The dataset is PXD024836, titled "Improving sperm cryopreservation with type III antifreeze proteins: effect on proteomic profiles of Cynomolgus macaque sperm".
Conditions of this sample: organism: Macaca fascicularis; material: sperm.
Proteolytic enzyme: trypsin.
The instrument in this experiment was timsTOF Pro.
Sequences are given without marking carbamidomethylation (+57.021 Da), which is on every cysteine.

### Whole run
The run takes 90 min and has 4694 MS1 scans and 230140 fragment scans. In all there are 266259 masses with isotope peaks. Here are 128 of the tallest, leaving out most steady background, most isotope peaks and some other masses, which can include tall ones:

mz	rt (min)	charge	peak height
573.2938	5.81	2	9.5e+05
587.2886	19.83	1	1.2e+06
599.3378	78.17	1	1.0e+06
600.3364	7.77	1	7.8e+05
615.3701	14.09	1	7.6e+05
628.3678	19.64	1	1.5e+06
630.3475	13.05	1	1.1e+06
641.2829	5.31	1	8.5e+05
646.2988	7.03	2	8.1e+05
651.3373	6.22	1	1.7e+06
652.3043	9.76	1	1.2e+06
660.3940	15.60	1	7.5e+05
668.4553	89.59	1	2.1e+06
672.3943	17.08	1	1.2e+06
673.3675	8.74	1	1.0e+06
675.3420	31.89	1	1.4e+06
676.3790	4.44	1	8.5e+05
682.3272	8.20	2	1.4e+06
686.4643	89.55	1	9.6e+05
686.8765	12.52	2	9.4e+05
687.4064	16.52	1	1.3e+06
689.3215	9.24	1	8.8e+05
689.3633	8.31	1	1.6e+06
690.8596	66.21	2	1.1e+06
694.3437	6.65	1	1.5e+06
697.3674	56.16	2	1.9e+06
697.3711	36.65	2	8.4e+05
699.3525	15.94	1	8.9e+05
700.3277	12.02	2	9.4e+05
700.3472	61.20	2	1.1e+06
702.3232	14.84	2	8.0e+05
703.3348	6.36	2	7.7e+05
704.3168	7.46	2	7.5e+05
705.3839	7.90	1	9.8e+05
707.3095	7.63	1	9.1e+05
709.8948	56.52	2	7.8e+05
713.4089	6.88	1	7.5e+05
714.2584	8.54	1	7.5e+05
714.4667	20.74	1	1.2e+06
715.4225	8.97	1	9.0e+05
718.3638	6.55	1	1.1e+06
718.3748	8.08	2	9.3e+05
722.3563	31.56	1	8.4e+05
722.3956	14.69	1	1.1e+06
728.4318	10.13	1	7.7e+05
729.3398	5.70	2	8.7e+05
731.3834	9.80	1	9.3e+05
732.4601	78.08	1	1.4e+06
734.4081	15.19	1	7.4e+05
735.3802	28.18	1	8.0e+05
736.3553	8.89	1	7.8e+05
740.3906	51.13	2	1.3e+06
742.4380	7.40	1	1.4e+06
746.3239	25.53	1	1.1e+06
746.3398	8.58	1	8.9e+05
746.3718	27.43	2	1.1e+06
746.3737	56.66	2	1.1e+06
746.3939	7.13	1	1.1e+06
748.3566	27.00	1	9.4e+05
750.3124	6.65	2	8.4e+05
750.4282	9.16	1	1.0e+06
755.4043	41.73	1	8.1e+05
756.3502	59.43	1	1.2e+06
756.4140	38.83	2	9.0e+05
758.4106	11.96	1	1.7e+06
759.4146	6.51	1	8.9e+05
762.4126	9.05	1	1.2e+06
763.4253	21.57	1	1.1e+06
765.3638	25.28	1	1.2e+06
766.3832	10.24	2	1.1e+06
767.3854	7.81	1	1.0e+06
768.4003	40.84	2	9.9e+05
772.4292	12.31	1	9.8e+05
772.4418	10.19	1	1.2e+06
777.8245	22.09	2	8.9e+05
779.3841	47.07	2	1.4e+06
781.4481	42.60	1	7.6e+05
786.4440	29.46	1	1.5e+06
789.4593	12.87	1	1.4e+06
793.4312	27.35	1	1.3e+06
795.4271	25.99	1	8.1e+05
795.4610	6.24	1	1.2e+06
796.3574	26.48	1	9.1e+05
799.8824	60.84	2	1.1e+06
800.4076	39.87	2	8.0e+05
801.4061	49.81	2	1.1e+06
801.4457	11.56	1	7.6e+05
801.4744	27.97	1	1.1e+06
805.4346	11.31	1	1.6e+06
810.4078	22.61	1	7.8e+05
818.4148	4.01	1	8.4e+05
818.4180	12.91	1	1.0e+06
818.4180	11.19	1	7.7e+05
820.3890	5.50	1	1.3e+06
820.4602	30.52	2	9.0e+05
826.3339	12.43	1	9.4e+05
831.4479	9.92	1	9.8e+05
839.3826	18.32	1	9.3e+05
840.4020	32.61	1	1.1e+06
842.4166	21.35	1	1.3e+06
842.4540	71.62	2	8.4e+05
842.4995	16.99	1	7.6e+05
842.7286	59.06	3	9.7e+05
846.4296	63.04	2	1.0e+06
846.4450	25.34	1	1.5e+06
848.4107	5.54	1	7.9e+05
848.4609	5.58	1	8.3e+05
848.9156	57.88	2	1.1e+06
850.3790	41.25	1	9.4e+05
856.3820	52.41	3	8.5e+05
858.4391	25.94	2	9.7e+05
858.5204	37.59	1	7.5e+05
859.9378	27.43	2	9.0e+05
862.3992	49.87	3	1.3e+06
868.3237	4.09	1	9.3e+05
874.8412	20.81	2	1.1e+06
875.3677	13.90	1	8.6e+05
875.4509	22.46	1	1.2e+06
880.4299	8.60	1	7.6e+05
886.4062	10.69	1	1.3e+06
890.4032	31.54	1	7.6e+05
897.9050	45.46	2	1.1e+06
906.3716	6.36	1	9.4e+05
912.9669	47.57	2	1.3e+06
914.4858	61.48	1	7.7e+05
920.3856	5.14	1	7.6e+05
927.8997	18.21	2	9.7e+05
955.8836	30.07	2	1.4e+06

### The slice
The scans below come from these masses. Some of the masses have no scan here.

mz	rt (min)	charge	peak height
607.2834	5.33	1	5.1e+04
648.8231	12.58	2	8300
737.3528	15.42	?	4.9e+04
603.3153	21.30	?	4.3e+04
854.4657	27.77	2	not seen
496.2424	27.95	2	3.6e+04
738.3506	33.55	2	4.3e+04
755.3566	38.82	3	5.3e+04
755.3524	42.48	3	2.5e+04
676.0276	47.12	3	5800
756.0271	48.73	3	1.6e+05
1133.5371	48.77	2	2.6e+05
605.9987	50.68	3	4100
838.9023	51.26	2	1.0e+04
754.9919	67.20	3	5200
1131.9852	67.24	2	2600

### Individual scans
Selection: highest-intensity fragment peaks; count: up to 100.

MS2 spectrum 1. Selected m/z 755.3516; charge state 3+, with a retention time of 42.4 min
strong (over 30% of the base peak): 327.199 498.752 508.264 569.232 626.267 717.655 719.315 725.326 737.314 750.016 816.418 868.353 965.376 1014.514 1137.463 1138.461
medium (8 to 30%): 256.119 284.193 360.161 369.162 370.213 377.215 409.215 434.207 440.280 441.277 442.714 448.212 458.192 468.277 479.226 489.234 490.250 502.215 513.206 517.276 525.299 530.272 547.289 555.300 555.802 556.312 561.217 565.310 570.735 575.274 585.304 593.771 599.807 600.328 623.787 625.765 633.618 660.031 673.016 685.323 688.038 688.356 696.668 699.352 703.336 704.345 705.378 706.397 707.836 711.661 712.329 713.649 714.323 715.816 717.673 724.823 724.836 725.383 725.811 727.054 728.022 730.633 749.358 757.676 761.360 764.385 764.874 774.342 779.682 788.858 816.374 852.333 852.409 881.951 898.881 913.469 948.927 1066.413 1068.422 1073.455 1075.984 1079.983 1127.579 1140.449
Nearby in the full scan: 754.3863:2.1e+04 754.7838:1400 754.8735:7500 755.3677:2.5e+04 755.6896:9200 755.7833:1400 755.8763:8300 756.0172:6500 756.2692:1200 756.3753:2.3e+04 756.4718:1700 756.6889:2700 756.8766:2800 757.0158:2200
Labelled peaks: 737.314 [y6]; 369.162 [y6²⁺]; 868.353 [y7]; 965.376 [y8]; 1066.413 [y9]; 1137.463 [y10]; 569.232 [y10²⁺]; 724.823 [y13²⁺]; 788.858 [y14²⁺]; 898.881 [y16²⁺]; 1075.984 [y20²⁺]; 717.655 [y20³⁺]; 468.277 [b5]; 525.299 [b6]; 688.356 [b7]; 816.418 [b8]; 913.469 [b9]; 1014.514 [b10]; 719.315 [y6-H2O]; 360.161 [y6-H2O²⁺]; 1073.455 [y10-CH4SO]; 715.816 [y13-H2O²⁺]; 440.280 [a5]; 749.358 [precursor-H2O³⁺]; 448.212 [int VGYQ]; 575.274 [int PSAVGY]; 1138.461 [y10 isotope]
Candidate: IPSAVGYQPTLATD(-h2o)MGTM(ox)QER 0.85

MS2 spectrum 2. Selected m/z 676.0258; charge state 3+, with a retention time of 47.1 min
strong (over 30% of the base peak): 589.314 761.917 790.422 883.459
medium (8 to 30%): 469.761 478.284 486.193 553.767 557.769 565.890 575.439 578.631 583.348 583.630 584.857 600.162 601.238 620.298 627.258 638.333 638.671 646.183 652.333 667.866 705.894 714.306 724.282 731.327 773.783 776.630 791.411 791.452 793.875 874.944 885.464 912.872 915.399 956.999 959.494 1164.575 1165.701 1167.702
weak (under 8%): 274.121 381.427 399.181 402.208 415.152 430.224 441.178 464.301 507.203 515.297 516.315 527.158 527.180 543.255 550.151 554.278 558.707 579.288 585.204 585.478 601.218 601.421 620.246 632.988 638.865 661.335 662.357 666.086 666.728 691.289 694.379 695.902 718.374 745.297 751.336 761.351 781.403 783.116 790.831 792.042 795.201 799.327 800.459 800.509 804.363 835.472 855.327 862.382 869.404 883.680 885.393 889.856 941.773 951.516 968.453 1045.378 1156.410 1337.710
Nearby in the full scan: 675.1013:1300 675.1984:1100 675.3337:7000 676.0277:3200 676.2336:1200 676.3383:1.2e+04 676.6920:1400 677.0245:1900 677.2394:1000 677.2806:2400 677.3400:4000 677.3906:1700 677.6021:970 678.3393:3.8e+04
Labelled peaks: 516.315 [y5]; 478.284 [y9²⁺]; 1165.701 [y11]; 583.348 [y11²⁺]; 761.917 [y14²⁺]; 790.422 [y15²⁺]; 883.459 [y16²⁺]; 589.314 [y16³⁺]; 956.999 [y17²⁺]; 638.333 [y17³⁺]; 695.902 [y13-H2O²⁺]; 874.944 [b16-H2O²⁺]; 415.152 [int GNQD]; 638.671 [y17³⁺ isotope]
Candidate: LFWGNQDPIRPVSQGALK 0.90

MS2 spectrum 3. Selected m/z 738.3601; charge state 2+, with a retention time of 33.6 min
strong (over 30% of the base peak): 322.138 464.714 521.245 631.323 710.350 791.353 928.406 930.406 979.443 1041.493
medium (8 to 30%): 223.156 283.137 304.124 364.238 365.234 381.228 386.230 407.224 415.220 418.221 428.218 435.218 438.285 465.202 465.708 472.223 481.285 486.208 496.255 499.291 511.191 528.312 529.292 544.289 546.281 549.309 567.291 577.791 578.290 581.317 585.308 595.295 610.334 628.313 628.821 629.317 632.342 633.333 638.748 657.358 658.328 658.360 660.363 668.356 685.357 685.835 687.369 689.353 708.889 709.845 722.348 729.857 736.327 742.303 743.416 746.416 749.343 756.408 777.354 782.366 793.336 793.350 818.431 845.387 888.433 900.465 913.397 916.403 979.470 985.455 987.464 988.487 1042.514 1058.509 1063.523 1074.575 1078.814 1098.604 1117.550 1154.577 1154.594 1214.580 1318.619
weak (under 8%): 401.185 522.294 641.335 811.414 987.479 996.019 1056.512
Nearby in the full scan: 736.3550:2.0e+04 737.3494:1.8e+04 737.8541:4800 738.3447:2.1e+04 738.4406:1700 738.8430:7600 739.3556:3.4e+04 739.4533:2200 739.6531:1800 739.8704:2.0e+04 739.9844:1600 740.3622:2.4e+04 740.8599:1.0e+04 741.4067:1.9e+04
Labelled peaks: 418.221 [y3]; 631.323 [y6]; 791.353 [y7]; 928.406 [y8]; 464.714 [y8²⁺]; 1041.493 [y9]; 521.245 [y9²⁺]; 1154.577 [y10]; 577.791 [y10²⁺]; 628.313 [y11²⁺]; 709.845 [y12²⁺]; 322.138 [b3]; 435.218 [b4]; 685.357 [b6]; 845.387 [b7]; 987.464 [b9]; 1058.509 [b10]; 401.185 [y3-NH3]; 472.223 [y4-NH3]; 304.124 [b3-H2O]; 407.224 [a4]; 578.290 [y10²⁺ isotope]
Candidate: GYTLLHCAAAWGR 0.99

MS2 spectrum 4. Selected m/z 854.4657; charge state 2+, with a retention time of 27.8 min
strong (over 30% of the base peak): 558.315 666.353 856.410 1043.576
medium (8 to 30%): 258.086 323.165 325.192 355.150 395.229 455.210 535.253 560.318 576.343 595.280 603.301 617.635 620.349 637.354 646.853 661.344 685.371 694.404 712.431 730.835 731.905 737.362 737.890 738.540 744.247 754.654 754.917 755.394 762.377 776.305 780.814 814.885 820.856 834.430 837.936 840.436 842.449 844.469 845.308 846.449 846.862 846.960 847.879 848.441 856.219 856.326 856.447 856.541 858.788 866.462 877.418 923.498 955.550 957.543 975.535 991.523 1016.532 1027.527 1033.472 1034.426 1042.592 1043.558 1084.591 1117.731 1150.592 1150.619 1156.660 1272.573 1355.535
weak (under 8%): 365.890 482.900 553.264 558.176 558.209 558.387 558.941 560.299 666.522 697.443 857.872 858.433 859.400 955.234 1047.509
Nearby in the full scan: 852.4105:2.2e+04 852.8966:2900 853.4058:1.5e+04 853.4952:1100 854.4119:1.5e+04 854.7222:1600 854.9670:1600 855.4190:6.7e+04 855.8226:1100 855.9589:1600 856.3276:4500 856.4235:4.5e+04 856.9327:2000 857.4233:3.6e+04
Labelled peaks: 558.315 [y5]; 955.550 [y9]; 1042.592 [y10]; 646.853 [y12²⁺]; 553.264 [b5]; 666.353 [b6]; 866.462 [b8]; 923.498 [b9]; 1150.619 [b11]; 737.890 [b14²⁺]; 535.253 [b5-H2O]; 848.441 [b8-H2O]
Candidate: LSQSHISLGNIPVQSK 0.70

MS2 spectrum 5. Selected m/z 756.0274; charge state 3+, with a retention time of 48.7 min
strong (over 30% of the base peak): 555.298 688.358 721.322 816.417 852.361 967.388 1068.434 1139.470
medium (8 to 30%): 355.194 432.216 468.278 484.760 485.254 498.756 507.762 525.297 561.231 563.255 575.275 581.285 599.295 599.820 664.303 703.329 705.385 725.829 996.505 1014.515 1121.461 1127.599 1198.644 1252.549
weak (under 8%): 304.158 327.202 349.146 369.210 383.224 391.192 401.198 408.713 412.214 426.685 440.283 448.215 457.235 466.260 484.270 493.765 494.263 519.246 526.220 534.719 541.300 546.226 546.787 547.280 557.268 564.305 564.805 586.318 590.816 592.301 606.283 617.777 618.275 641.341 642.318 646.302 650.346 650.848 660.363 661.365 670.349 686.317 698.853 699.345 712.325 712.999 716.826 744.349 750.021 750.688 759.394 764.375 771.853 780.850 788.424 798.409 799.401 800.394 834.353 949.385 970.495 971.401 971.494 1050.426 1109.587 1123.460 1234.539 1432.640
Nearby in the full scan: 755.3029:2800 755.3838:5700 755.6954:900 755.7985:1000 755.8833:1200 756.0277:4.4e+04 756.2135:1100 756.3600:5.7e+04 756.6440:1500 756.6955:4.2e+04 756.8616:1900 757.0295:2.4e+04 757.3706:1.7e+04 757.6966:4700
Against scan 1, this peptide measures about 2.03 Da heavier. Shared peaks include scan 1's b5, b6, b7, b8 and b10. Shifted by that mass, divided by the ion's charge: scan 1's y8 to 967.388, y9 to 1068.434, y10 to 1139.470, y13²⁺ to 725.829.
Labelled peaks: 304.158 [y2]; 432.216 [y3]; 563.255 [y4]; 664.303 [y5]; 721.322 [y6]; 852.361 [y7]; 426.685 [y7²⁺]; 967.388 [y8]; 1068.434 [y9]; 534.719 [y9²⁺]; 1139.470 [y10]; 1252.549 [y11]; 725.829 [y13²⁺]; 369.210 [b4]; 468.278 [b5]; 525.297 [b6]; 688.358 [b7]; 816.417 [b8]; 1014.515 [b10]; 1127.599 [b11]; 1198.644 [b12]; 546.226 [y4-NH3]; 834.353 [y7-H2O]; 949.385 [y8-H2O]; 1050.426 [y9-H2O]; 1121.461 [y10-H2O]; 561.231 [y10-H2O²⁺]; 1234.539 [y11-H2O]; 617.777 [y11-H2O²⁺]; 1432.640 [y13-H2O]; 716.826 [y13-H2O²⁺]; 780.850 [y14-H2O²⁺]; 670.349 [b7-H2O]; 798.409 [b8-H2O]; 996.505 [b10-H2O]; 1109.587 [b11-H2O]; 440.283 [a5]; 660.363 [a7]; 788.424 [a8]; 750.021 [precursor-H2O³⁺]; 349.146 [int GYQ]; 355.194 [int PSAV]; 383.224 [int PTLA]; 391.192 [int AVGY]; 401.198 [int LATD]; 412.214 [int PSAVG]; 448.215 [int VGYQ]; 484.270 [int PTLAT]; 575.275 [int PSAVGY]; 599.295 [int PTLATD]; 618.275 [y11-H2O²⁺ isotope]
Candidate: IPSAVGYQPTLATDMGTMQER 0.98

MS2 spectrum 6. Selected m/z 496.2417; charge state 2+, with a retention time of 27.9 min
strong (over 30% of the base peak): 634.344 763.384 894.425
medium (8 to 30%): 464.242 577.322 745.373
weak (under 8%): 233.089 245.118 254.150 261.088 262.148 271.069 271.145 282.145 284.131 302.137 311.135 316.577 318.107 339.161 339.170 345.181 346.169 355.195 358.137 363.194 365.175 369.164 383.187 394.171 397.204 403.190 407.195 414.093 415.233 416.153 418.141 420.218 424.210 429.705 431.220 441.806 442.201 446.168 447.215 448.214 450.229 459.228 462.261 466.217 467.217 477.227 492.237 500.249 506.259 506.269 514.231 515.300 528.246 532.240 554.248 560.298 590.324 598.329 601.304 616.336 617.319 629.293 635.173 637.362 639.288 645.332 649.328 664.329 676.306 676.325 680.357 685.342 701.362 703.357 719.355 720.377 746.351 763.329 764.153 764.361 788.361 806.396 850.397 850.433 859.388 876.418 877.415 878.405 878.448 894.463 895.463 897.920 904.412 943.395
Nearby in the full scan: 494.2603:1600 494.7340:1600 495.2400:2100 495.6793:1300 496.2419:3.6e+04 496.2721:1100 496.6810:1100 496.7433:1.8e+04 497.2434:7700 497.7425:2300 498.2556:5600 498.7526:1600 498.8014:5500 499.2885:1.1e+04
Labelled peaks: 262.148 [y2]; 363.194 [y3]; 464.242 [y4]; 577.322 [y5]; 634.344 [y6]; 763.384 [y7]; 894.425 [y8]; 358.137 [b3]; 528.246 [b5]; 629.293 [b6]; 245.118 [y2-NH3]; 345.181 [y3-H2O]; 346.169 [y3-NH3]; 447.215 [y4-NH3]; 560.298 [y5-NH3]; 616.336 [y6-H2O]; 617.319 [y6-NH3]; 745.373 [y7-H2O]; 746.351 [y7-NH3]; 876.418 [y8-H2O]; 500.249 [a5]; 261.088 [int ME]; 318.107 [int MEG]
Candidate: PMEGLTTSR 0.99

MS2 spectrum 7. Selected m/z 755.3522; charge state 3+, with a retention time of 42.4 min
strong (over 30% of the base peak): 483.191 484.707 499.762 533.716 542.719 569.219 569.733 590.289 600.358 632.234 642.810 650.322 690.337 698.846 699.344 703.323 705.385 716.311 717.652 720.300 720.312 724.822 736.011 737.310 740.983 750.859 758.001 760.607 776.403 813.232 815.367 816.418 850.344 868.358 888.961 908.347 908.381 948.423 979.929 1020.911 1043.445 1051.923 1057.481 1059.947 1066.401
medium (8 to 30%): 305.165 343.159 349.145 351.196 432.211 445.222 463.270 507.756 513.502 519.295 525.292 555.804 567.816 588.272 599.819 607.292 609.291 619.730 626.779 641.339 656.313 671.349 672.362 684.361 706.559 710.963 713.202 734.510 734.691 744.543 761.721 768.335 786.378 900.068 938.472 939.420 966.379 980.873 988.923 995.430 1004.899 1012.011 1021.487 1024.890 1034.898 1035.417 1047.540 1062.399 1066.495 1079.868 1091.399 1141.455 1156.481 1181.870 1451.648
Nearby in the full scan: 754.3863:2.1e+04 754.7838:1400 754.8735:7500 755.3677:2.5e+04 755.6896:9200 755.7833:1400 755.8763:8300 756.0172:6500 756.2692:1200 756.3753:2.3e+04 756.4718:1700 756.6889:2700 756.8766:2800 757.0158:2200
Labelled peaks: -
Candidate: not identified

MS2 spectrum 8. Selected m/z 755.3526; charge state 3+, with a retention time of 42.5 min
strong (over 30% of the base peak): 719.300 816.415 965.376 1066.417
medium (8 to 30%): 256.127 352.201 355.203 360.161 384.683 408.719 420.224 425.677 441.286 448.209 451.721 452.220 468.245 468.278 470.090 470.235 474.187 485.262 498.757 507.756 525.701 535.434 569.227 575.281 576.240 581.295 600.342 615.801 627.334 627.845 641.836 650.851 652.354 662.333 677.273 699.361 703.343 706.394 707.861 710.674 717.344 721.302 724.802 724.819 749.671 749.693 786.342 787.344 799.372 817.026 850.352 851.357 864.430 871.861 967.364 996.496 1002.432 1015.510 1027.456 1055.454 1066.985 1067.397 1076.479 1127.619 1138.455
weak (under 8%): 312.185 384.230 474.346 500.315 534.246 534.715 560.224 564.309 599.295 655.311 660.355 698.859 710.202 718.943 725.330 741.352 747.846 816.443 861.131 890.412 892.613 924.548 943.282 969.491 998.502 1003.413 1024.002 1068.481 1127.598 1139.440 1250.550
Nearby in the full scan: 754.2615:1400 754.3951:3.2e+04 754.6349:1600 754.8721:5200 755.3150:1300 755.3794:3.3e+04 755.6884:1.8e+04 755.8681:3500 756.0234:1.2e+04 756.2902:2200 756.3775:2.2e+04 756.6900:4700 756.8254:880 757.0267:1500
Labelled peaks: 719.300 [y6]; 360.161 [y6²⁺]; 850.352 [y7]; 425.677 [y7²⁺]; 965.376 [y8]; 1066.417 [y9]; 569.227 [y10²⁺]; 1250.550 [y11]; 724.819 [y13²⁺]; 1027.456 [y19²⁺]; 468.278 [b5]; 816.415 [b8]; 1127.619 [b11]; 655.311 [y6-CH4SO]; 474.187 [y8-H2O²⁺]; 560.224 [y10-H2O²⁺]; 1066.985 [y20-H2O²⁺]; 996.496 [b10-H2O]; 749.693 [precursor-NH3³⁺]; 256.127 [int PSA]; 599.295 [int PTLATD]
Candidate: IPSAVGYQPTLATDMGT(-h2o)M(ox)QER 0.25; or IPSAVGYQPTLATDMGTM(ox)QE(-h2o)R 0.15

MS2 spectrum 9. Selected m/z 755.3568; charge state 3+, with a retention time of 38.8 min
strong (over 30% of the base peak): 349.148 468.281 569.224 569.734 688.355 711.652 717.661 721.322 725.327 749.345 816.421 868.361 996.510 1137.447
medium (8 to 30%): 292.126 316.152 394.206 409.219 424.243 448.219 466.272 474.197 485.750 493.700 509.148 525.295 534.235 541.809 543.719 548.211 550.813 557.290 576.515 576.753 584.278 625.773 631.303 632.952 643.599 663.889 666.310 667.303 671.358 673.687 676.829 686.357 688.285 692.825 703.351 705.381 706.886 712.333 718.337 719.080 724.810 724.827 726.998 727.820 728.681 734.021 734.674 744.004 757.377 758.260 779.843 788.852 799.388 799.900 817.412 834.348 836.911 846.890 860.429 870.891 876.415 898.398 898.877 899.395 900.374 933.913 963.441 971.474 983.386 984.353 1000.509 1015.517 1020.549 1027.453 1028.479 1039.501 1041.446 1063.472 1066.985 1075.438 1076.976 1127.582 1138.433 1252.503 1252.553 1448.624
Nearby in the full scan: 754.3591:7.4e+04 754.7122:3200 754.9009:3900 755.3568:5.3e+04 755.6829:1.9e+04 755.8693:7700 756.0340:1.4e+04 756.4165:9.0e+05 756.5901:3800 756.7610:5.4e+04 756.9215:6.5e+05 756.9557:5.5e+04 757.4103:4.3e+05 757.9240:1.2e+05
Labelled peaks: 721.322 [y6]; 868.361 [y7]; 983.386 [y8]; 1137.447 [y10]; 569.224 [y10²⁺]; 625.773 [y11²⁺]; 1448.624 [y13]; 724.827 [y13²⁺]; 788.852 [y14²⁺]; 898.877 [y16²⁺]; 1027.453 [y19²⁺]; 717.661 [y20³⁺]; 468.281 [b5]; 525.295 [b6]; 688.355 [b7]; 816.421 [b8]; 1127.582 [b11]; 667.303 [y12-H2O²⁺]; 692.825 [y13-CH4SO²⁺]; 779.843 [y14-H2O²⁺]; 1066.985 [y20-H2O²⁺]; 799.388 [b8-NH3]; 996.510 [b10-H2O]; 734.021 [precursor-CH4SO³⁺]; 749.345 [precursor-H2O³⁺]; 349.148 [int GYQ]; 725.327 [y13²⁺ isotope]
Candidate: IPSAVGYQPTLAT(-h2o)DM(ox)GTMQER 0.35

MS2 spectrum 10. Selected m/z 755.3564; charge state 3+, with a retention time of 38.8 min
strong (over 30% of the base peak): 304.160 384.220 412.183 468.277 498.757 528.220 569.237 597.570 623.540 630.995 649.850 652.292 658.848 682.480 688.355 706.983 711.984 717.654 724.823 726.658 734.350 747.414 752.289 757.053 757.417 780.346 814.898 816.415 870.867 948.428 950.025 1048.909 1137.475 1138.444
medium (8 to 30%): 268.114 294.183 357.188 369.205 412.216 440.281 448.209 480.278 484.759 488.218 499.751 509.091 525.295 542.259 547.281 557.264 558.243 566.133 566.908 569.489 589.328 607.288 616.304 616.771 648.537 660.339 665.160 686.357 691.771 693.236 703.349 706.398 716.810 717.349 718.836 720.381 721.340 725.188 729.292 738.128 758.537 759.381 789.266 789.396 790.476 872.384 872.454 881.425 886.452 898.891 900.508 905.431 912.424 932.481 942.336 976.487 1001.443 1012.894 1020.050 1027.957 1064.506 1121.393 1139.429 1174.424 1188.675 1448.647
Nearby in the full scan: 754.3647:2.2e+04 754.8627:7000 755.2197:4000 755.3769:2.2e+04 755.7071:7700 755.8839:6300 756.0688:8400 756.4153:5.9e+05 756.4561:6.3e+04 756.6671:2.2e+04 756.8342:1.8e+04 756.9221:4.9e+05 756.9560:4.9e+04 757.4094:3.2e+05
Labelled peaks: -
Candidate: no peptide assigned

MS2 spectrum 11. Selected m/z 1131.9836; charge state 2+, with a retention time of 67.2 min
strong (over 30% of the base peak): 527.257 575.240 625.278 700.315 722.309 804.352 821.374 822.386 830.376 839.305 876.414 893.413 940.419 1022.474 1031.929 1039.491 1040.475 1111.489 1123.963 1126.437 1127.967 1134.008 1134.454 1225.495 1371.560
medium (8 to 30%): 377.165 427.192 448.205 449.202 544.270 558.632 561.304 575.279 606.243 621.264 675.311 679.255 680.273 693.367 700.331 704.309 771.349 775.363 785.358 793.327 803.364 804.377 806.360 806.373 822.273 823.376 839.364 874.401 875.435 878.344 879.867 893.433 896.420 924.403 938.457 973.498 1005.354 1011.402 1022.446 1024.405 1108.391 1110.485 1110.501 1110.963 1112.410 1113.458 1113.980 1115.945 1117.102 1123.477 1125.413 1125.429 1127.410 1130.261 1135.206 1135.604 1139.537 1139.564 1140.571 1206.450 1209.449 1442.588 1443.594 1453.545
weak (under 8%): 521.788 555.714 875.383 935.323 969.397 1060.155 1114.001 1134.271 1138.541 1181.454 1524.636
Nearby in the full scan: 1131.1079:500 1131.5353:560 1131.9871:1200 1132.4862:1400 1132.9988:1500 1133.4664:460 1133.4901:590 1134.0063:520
Labelled peaks: 377.165 [y3]; 448.205 [y4]; 679.255 [y6]; 839.305 [y7]; 1125.429 [y9]; 1371.560 [y11]; 1442.588 [y12]; 771.349 [y13²⁺]; 1031.929 [y17²⁺]; 575.240 [b5]; 722.309 [b6]; 821.374 [b7]; 1039.491 [b9]; 1138.541 [b10]; 822.273 [y7-NH3]; 1108.391 [y9-NH3]; 1524.636 [y13-NH3]; 704.309 [b6-H2O]; 803.364 [b7-H2O]; 804.352 [b7-NH3]; 874.401 [b8-H2O]; 875.383 [b8-NH3]; 1022.474 [b9-NH3]; 1123.477 [precursor-NH3²⁺]; 1443.594 [y12 isotope]
Candidate: TVMENFVAFVDK(carb)CCAADDK 0.85

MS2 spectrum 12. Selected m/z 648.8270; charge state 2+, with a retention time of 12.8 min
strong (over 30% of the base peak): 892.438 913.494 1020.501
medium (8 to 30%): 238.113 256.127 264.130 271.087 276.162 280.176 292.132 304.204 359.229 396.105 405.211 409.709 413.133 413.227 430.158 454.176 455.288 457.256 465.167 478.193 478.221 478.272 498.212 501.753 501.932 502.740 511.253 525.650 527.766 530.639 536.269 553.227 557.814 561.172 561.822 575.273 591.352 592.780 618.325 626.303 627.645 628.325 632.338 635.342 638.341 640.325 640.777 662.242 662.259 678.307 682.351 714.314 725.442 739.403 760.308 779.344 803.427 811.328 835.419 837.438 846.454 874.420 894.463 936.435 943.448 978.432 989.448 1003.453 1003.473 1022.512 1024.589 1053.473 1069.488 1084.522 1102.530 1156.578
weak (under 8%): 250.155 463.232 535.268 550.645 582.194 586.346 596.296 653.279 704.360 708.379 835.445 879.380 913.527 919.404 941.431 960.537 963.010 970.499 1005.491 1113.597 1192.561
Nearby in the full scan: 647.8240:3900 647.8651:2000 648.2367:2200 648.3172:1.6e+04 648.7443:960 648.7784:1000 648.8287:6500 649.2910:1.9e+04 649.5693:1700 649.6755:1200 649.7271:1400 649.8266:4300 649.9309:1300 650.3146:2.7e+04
Labelled peaks: 478.272 [y4]; 591.352 [y5]; 835.419 [y7]; 892.438 [y8]; 1020.501 [y9]; 405.211 [b3]; 1053.473 [b9]; 874.420 [y8-H2O]; 1003.473 [y9-NH3]; 501.753 [y9-H2O²⁺]
Candidate: IYQGEDLPHPK 0.85

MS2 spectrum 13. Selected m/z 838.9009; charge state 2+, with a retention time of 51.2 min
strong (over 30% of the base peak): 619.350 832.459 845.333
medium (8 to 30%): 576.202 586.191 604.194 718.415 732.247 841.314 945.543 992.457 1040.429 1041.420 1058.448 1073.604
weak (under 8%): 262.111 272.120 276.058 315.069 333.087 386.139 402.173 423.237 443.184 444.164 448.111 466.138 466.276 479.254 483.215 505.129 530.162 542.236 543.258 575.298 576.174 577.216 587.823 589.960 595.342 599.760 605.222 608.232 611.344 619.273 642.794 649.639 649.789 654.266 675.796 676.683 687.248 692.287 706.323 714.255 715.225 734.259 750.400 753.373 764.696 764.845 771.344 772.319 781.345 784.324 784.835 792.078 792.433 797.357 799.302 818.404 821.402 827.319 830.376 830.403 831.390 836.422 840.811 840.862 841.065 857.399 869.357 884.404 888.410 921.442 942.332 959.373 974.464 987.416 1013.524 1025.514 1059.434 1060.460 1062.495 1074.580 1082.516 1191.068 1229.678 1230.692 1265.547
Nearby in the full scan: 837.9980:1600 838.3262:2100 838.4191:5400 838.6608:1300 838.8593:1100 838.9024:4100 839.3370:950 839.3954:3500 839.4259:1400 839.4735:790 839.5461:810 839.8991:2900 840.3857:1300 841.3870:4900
Labelled peaks: 423.237 [y3]; 619.350 [y5]; 718.415 [y6]; 832.459 [y7]; 945.543 [y8]; 1073.604 [y9]; 1229.678 [y11]; 333.087 [b3]; 448.111 [b4]; 505.129 [b5]; 604.194 [b6]; 732.247 [b7]; 845.333 [b8]; 959.373 [b9]; 1058.448 [b10]; 315.069 [b3-H2O]; 586.191 [b6-H2O]; 714.255 [b7-H2O]; 715.225 [b7-NH3]; 827.319 [b8-H2O]; 1040.429 [b10-H2O]; 1041.420 [b10-NH3]; 576.202 [a6]; 830.403 [precursor-NH3²⁺]; 272.120 [int DGV]; 1230.692 [y11 isotope]
Candidate: GDCDGVQINVPVTFR 0.99

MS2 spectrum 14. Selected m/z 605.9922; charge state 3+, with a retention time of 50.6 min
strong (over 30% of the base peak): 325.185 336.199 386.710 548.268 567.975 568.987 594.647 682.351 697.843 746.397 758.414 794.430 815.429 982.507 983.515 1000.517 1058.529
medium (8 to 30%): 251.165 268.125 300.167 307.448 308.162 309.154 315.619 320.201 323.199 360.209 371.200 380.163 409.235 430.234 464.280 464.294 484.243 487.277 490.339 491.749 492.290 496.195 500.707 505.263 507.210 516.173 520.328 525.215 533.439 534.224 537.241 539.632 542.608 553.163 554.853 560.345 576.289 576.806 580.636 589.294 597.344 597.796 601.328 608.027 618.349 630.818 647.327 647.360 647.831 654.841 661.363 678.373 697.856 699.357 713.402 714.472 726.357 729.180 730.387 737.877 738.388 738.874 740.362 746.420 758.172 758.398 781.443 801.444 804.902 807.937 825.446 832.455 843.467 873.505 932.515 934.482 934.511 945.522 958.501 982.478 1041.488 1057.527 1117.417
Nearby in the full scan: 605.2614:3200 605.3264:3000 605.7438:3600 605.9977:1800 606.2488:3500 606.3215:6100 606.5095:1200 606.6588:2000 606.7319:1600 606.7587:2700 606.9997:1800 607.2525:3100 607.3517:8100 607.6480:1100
Labelled peaks: 548.268 [y4]; 661.363 [y5]; 758.414 [y6]; 815.429 [y7]; 1000.517 [y10]; 1057.527 [y11]; 597.796 [y12²⁺]; 647.327 [y13²⁺]; 746.397 [y15²⁺]; 325.185 [b3]; 873.505 [b9]; 678.373 [b15²⁺]; 371.200 [y6-NH3²⁺]; 982.507 [y10-H2O]; 491.749 [y10-H2O²⁺]; 589.294 [y12-NH3²⁺]; 737.877 [y15-NH3²⁺]; 794.430 [y16-NH3²⁺]; 308.162 [b3-NH3]; 983.515 [b11-H2O]; 336.199 [int VVH]; 647.831 [y13²⁺ isotope]
Candidate: NPIVVVHGGGAGPISK(carb)DR 0.85

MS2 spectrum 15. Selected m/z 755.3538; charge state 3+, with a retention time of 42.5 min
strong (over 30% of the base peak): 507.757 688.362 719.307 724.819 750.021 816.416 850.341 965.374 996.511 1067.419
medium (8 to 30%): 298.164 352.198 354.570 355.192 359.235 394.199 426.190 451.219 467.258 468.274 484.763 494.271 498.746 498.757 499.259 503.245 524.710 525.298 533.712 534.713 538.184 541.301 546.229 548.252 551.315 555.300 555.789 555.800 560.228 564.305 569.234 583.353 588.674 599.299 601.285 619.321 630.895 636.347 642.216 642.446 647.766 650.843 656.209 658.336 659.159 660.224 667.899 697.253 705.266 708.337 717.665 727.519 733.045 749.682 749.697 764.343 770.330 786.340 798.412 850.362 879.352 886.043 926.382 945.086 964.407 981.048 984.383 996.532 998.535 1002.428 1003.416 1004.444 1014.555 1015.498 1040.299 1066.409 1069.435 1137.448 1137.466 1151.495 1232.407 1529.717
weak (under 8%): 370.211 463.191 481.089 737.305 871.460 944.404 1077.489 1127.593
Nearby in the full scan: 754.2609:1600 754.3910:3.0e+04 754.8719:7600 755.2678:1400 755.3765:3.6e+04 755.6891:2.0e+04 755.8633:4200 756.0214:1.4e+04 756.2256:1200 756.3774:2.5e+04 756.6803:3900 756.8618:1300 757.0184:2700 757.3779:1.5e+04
Labelled peaks: 719.307 [y6]; 850.362 [y7]; 965.374 [y8]; 1066.409 [y9]; 533.712 [y9²⁺]; 1137.466 [y10]; 569.234 [y10²⁺]; 724.819 [y13²⁺]; 468.274 [b5]; 525.298 [b6]; 688.362 [b7]; 816.416 [b8]; 1127.593 [b11]; 1002.428 [y9-CH4SO]; 524.710 [y9-H2O²⁺]; 560.228 [y10-H2O²⁺]; 798.412 [b8-H2O]; 996.511 [b10-H2O]; 749.682 [precursor-NH3³⁺]; 355.192 [int PSAV]; 599.299 [int PTLATD]
Candidate: IPSAVGYQPTLATDMGT(-h2o)M(ox)QER 0.25; or IPSAVGYQPTLATDMGTM(ox)QE(-h2o)R 0.15

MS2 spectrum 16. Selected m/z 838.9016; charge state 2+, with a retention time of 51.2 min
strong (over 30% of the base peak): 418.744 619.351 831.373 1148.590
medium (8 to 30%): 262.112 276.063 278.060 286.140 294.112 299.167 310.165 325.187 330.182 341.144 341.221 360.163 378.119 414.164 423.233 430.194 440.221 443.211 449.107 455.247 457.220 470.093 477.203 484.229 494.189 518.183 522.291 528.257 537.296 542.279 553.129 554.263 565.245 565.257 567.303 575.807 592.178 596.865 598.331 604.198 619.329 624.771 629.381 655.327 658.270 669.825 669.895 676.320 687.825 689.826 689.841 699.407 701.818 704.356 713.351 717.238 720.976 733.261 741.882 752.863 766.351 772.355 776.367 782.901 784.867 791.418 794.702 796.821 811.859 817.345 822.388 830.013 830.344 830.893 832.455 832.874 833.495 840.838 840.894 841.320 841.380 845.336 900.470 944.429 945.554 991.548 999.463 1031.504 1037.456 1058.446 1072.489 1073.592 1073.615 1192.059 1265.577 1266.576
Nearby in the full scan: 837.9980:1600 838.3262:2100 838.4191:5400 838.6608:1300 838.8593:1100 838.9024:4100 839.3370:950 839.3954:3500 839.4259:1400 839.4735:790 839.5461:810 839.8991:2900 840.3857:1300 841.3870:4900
The same precursor as scan 13 and at about the same time. The peaks in common include scan 13's b6, b8, b10, y3, y5, y7, y8 and y9.
Labelled peaks: 423.233 [y3]; 522.291 [y4]; 619.351 [y5]; 832.455 [y7]; 945.554 [y8]; 1073.615 [y9]; 537.296 [y9²⁺]; 752.863 [y13²⁺]; 604.198 [b6]; 845.336 [b8]; 1058.446 [b10]; 817.345 [a8]
Candidate: GDCDGVQINVPVTFR 0.90

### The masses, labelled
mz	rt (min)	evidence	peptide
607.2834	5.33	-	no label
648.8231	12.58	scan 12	IYQGEDLPHPK
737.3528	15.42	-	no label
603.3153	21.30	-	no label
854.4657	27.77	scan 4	LSQSHISLGNIPVQSK (uncertain)
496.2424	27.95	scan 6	PMEGLTTSR
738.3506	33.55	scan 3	GYTLLHCAAAWGR
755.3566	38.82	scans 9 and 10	IPSAVGYQPTLAT(-h2o)DM(ox)GTMQER (only a guess)
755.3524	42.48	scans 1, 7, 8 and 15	IPSAVGYQPTLATD(-h2o)MGTM(ox)QER
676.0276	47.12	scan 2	LFWGNQDPIRPVSQGALK
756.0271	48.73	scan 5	IPSAVGYQPTLATDMGTMQER
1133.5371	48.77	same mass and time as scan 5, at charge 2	IPSAVGYQPTLATDMGTMQER
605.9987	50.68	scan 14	NPIVVVHGGGAGPISK(carb)DR
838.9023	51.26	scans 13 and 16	GDCDGVQINVPVTFR
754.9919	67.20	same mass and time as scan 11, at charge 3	TVMENFVAFVDK(carb)CCAADDK
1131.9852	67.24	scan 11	TVMENFVAFVDK(carb)CCAADDK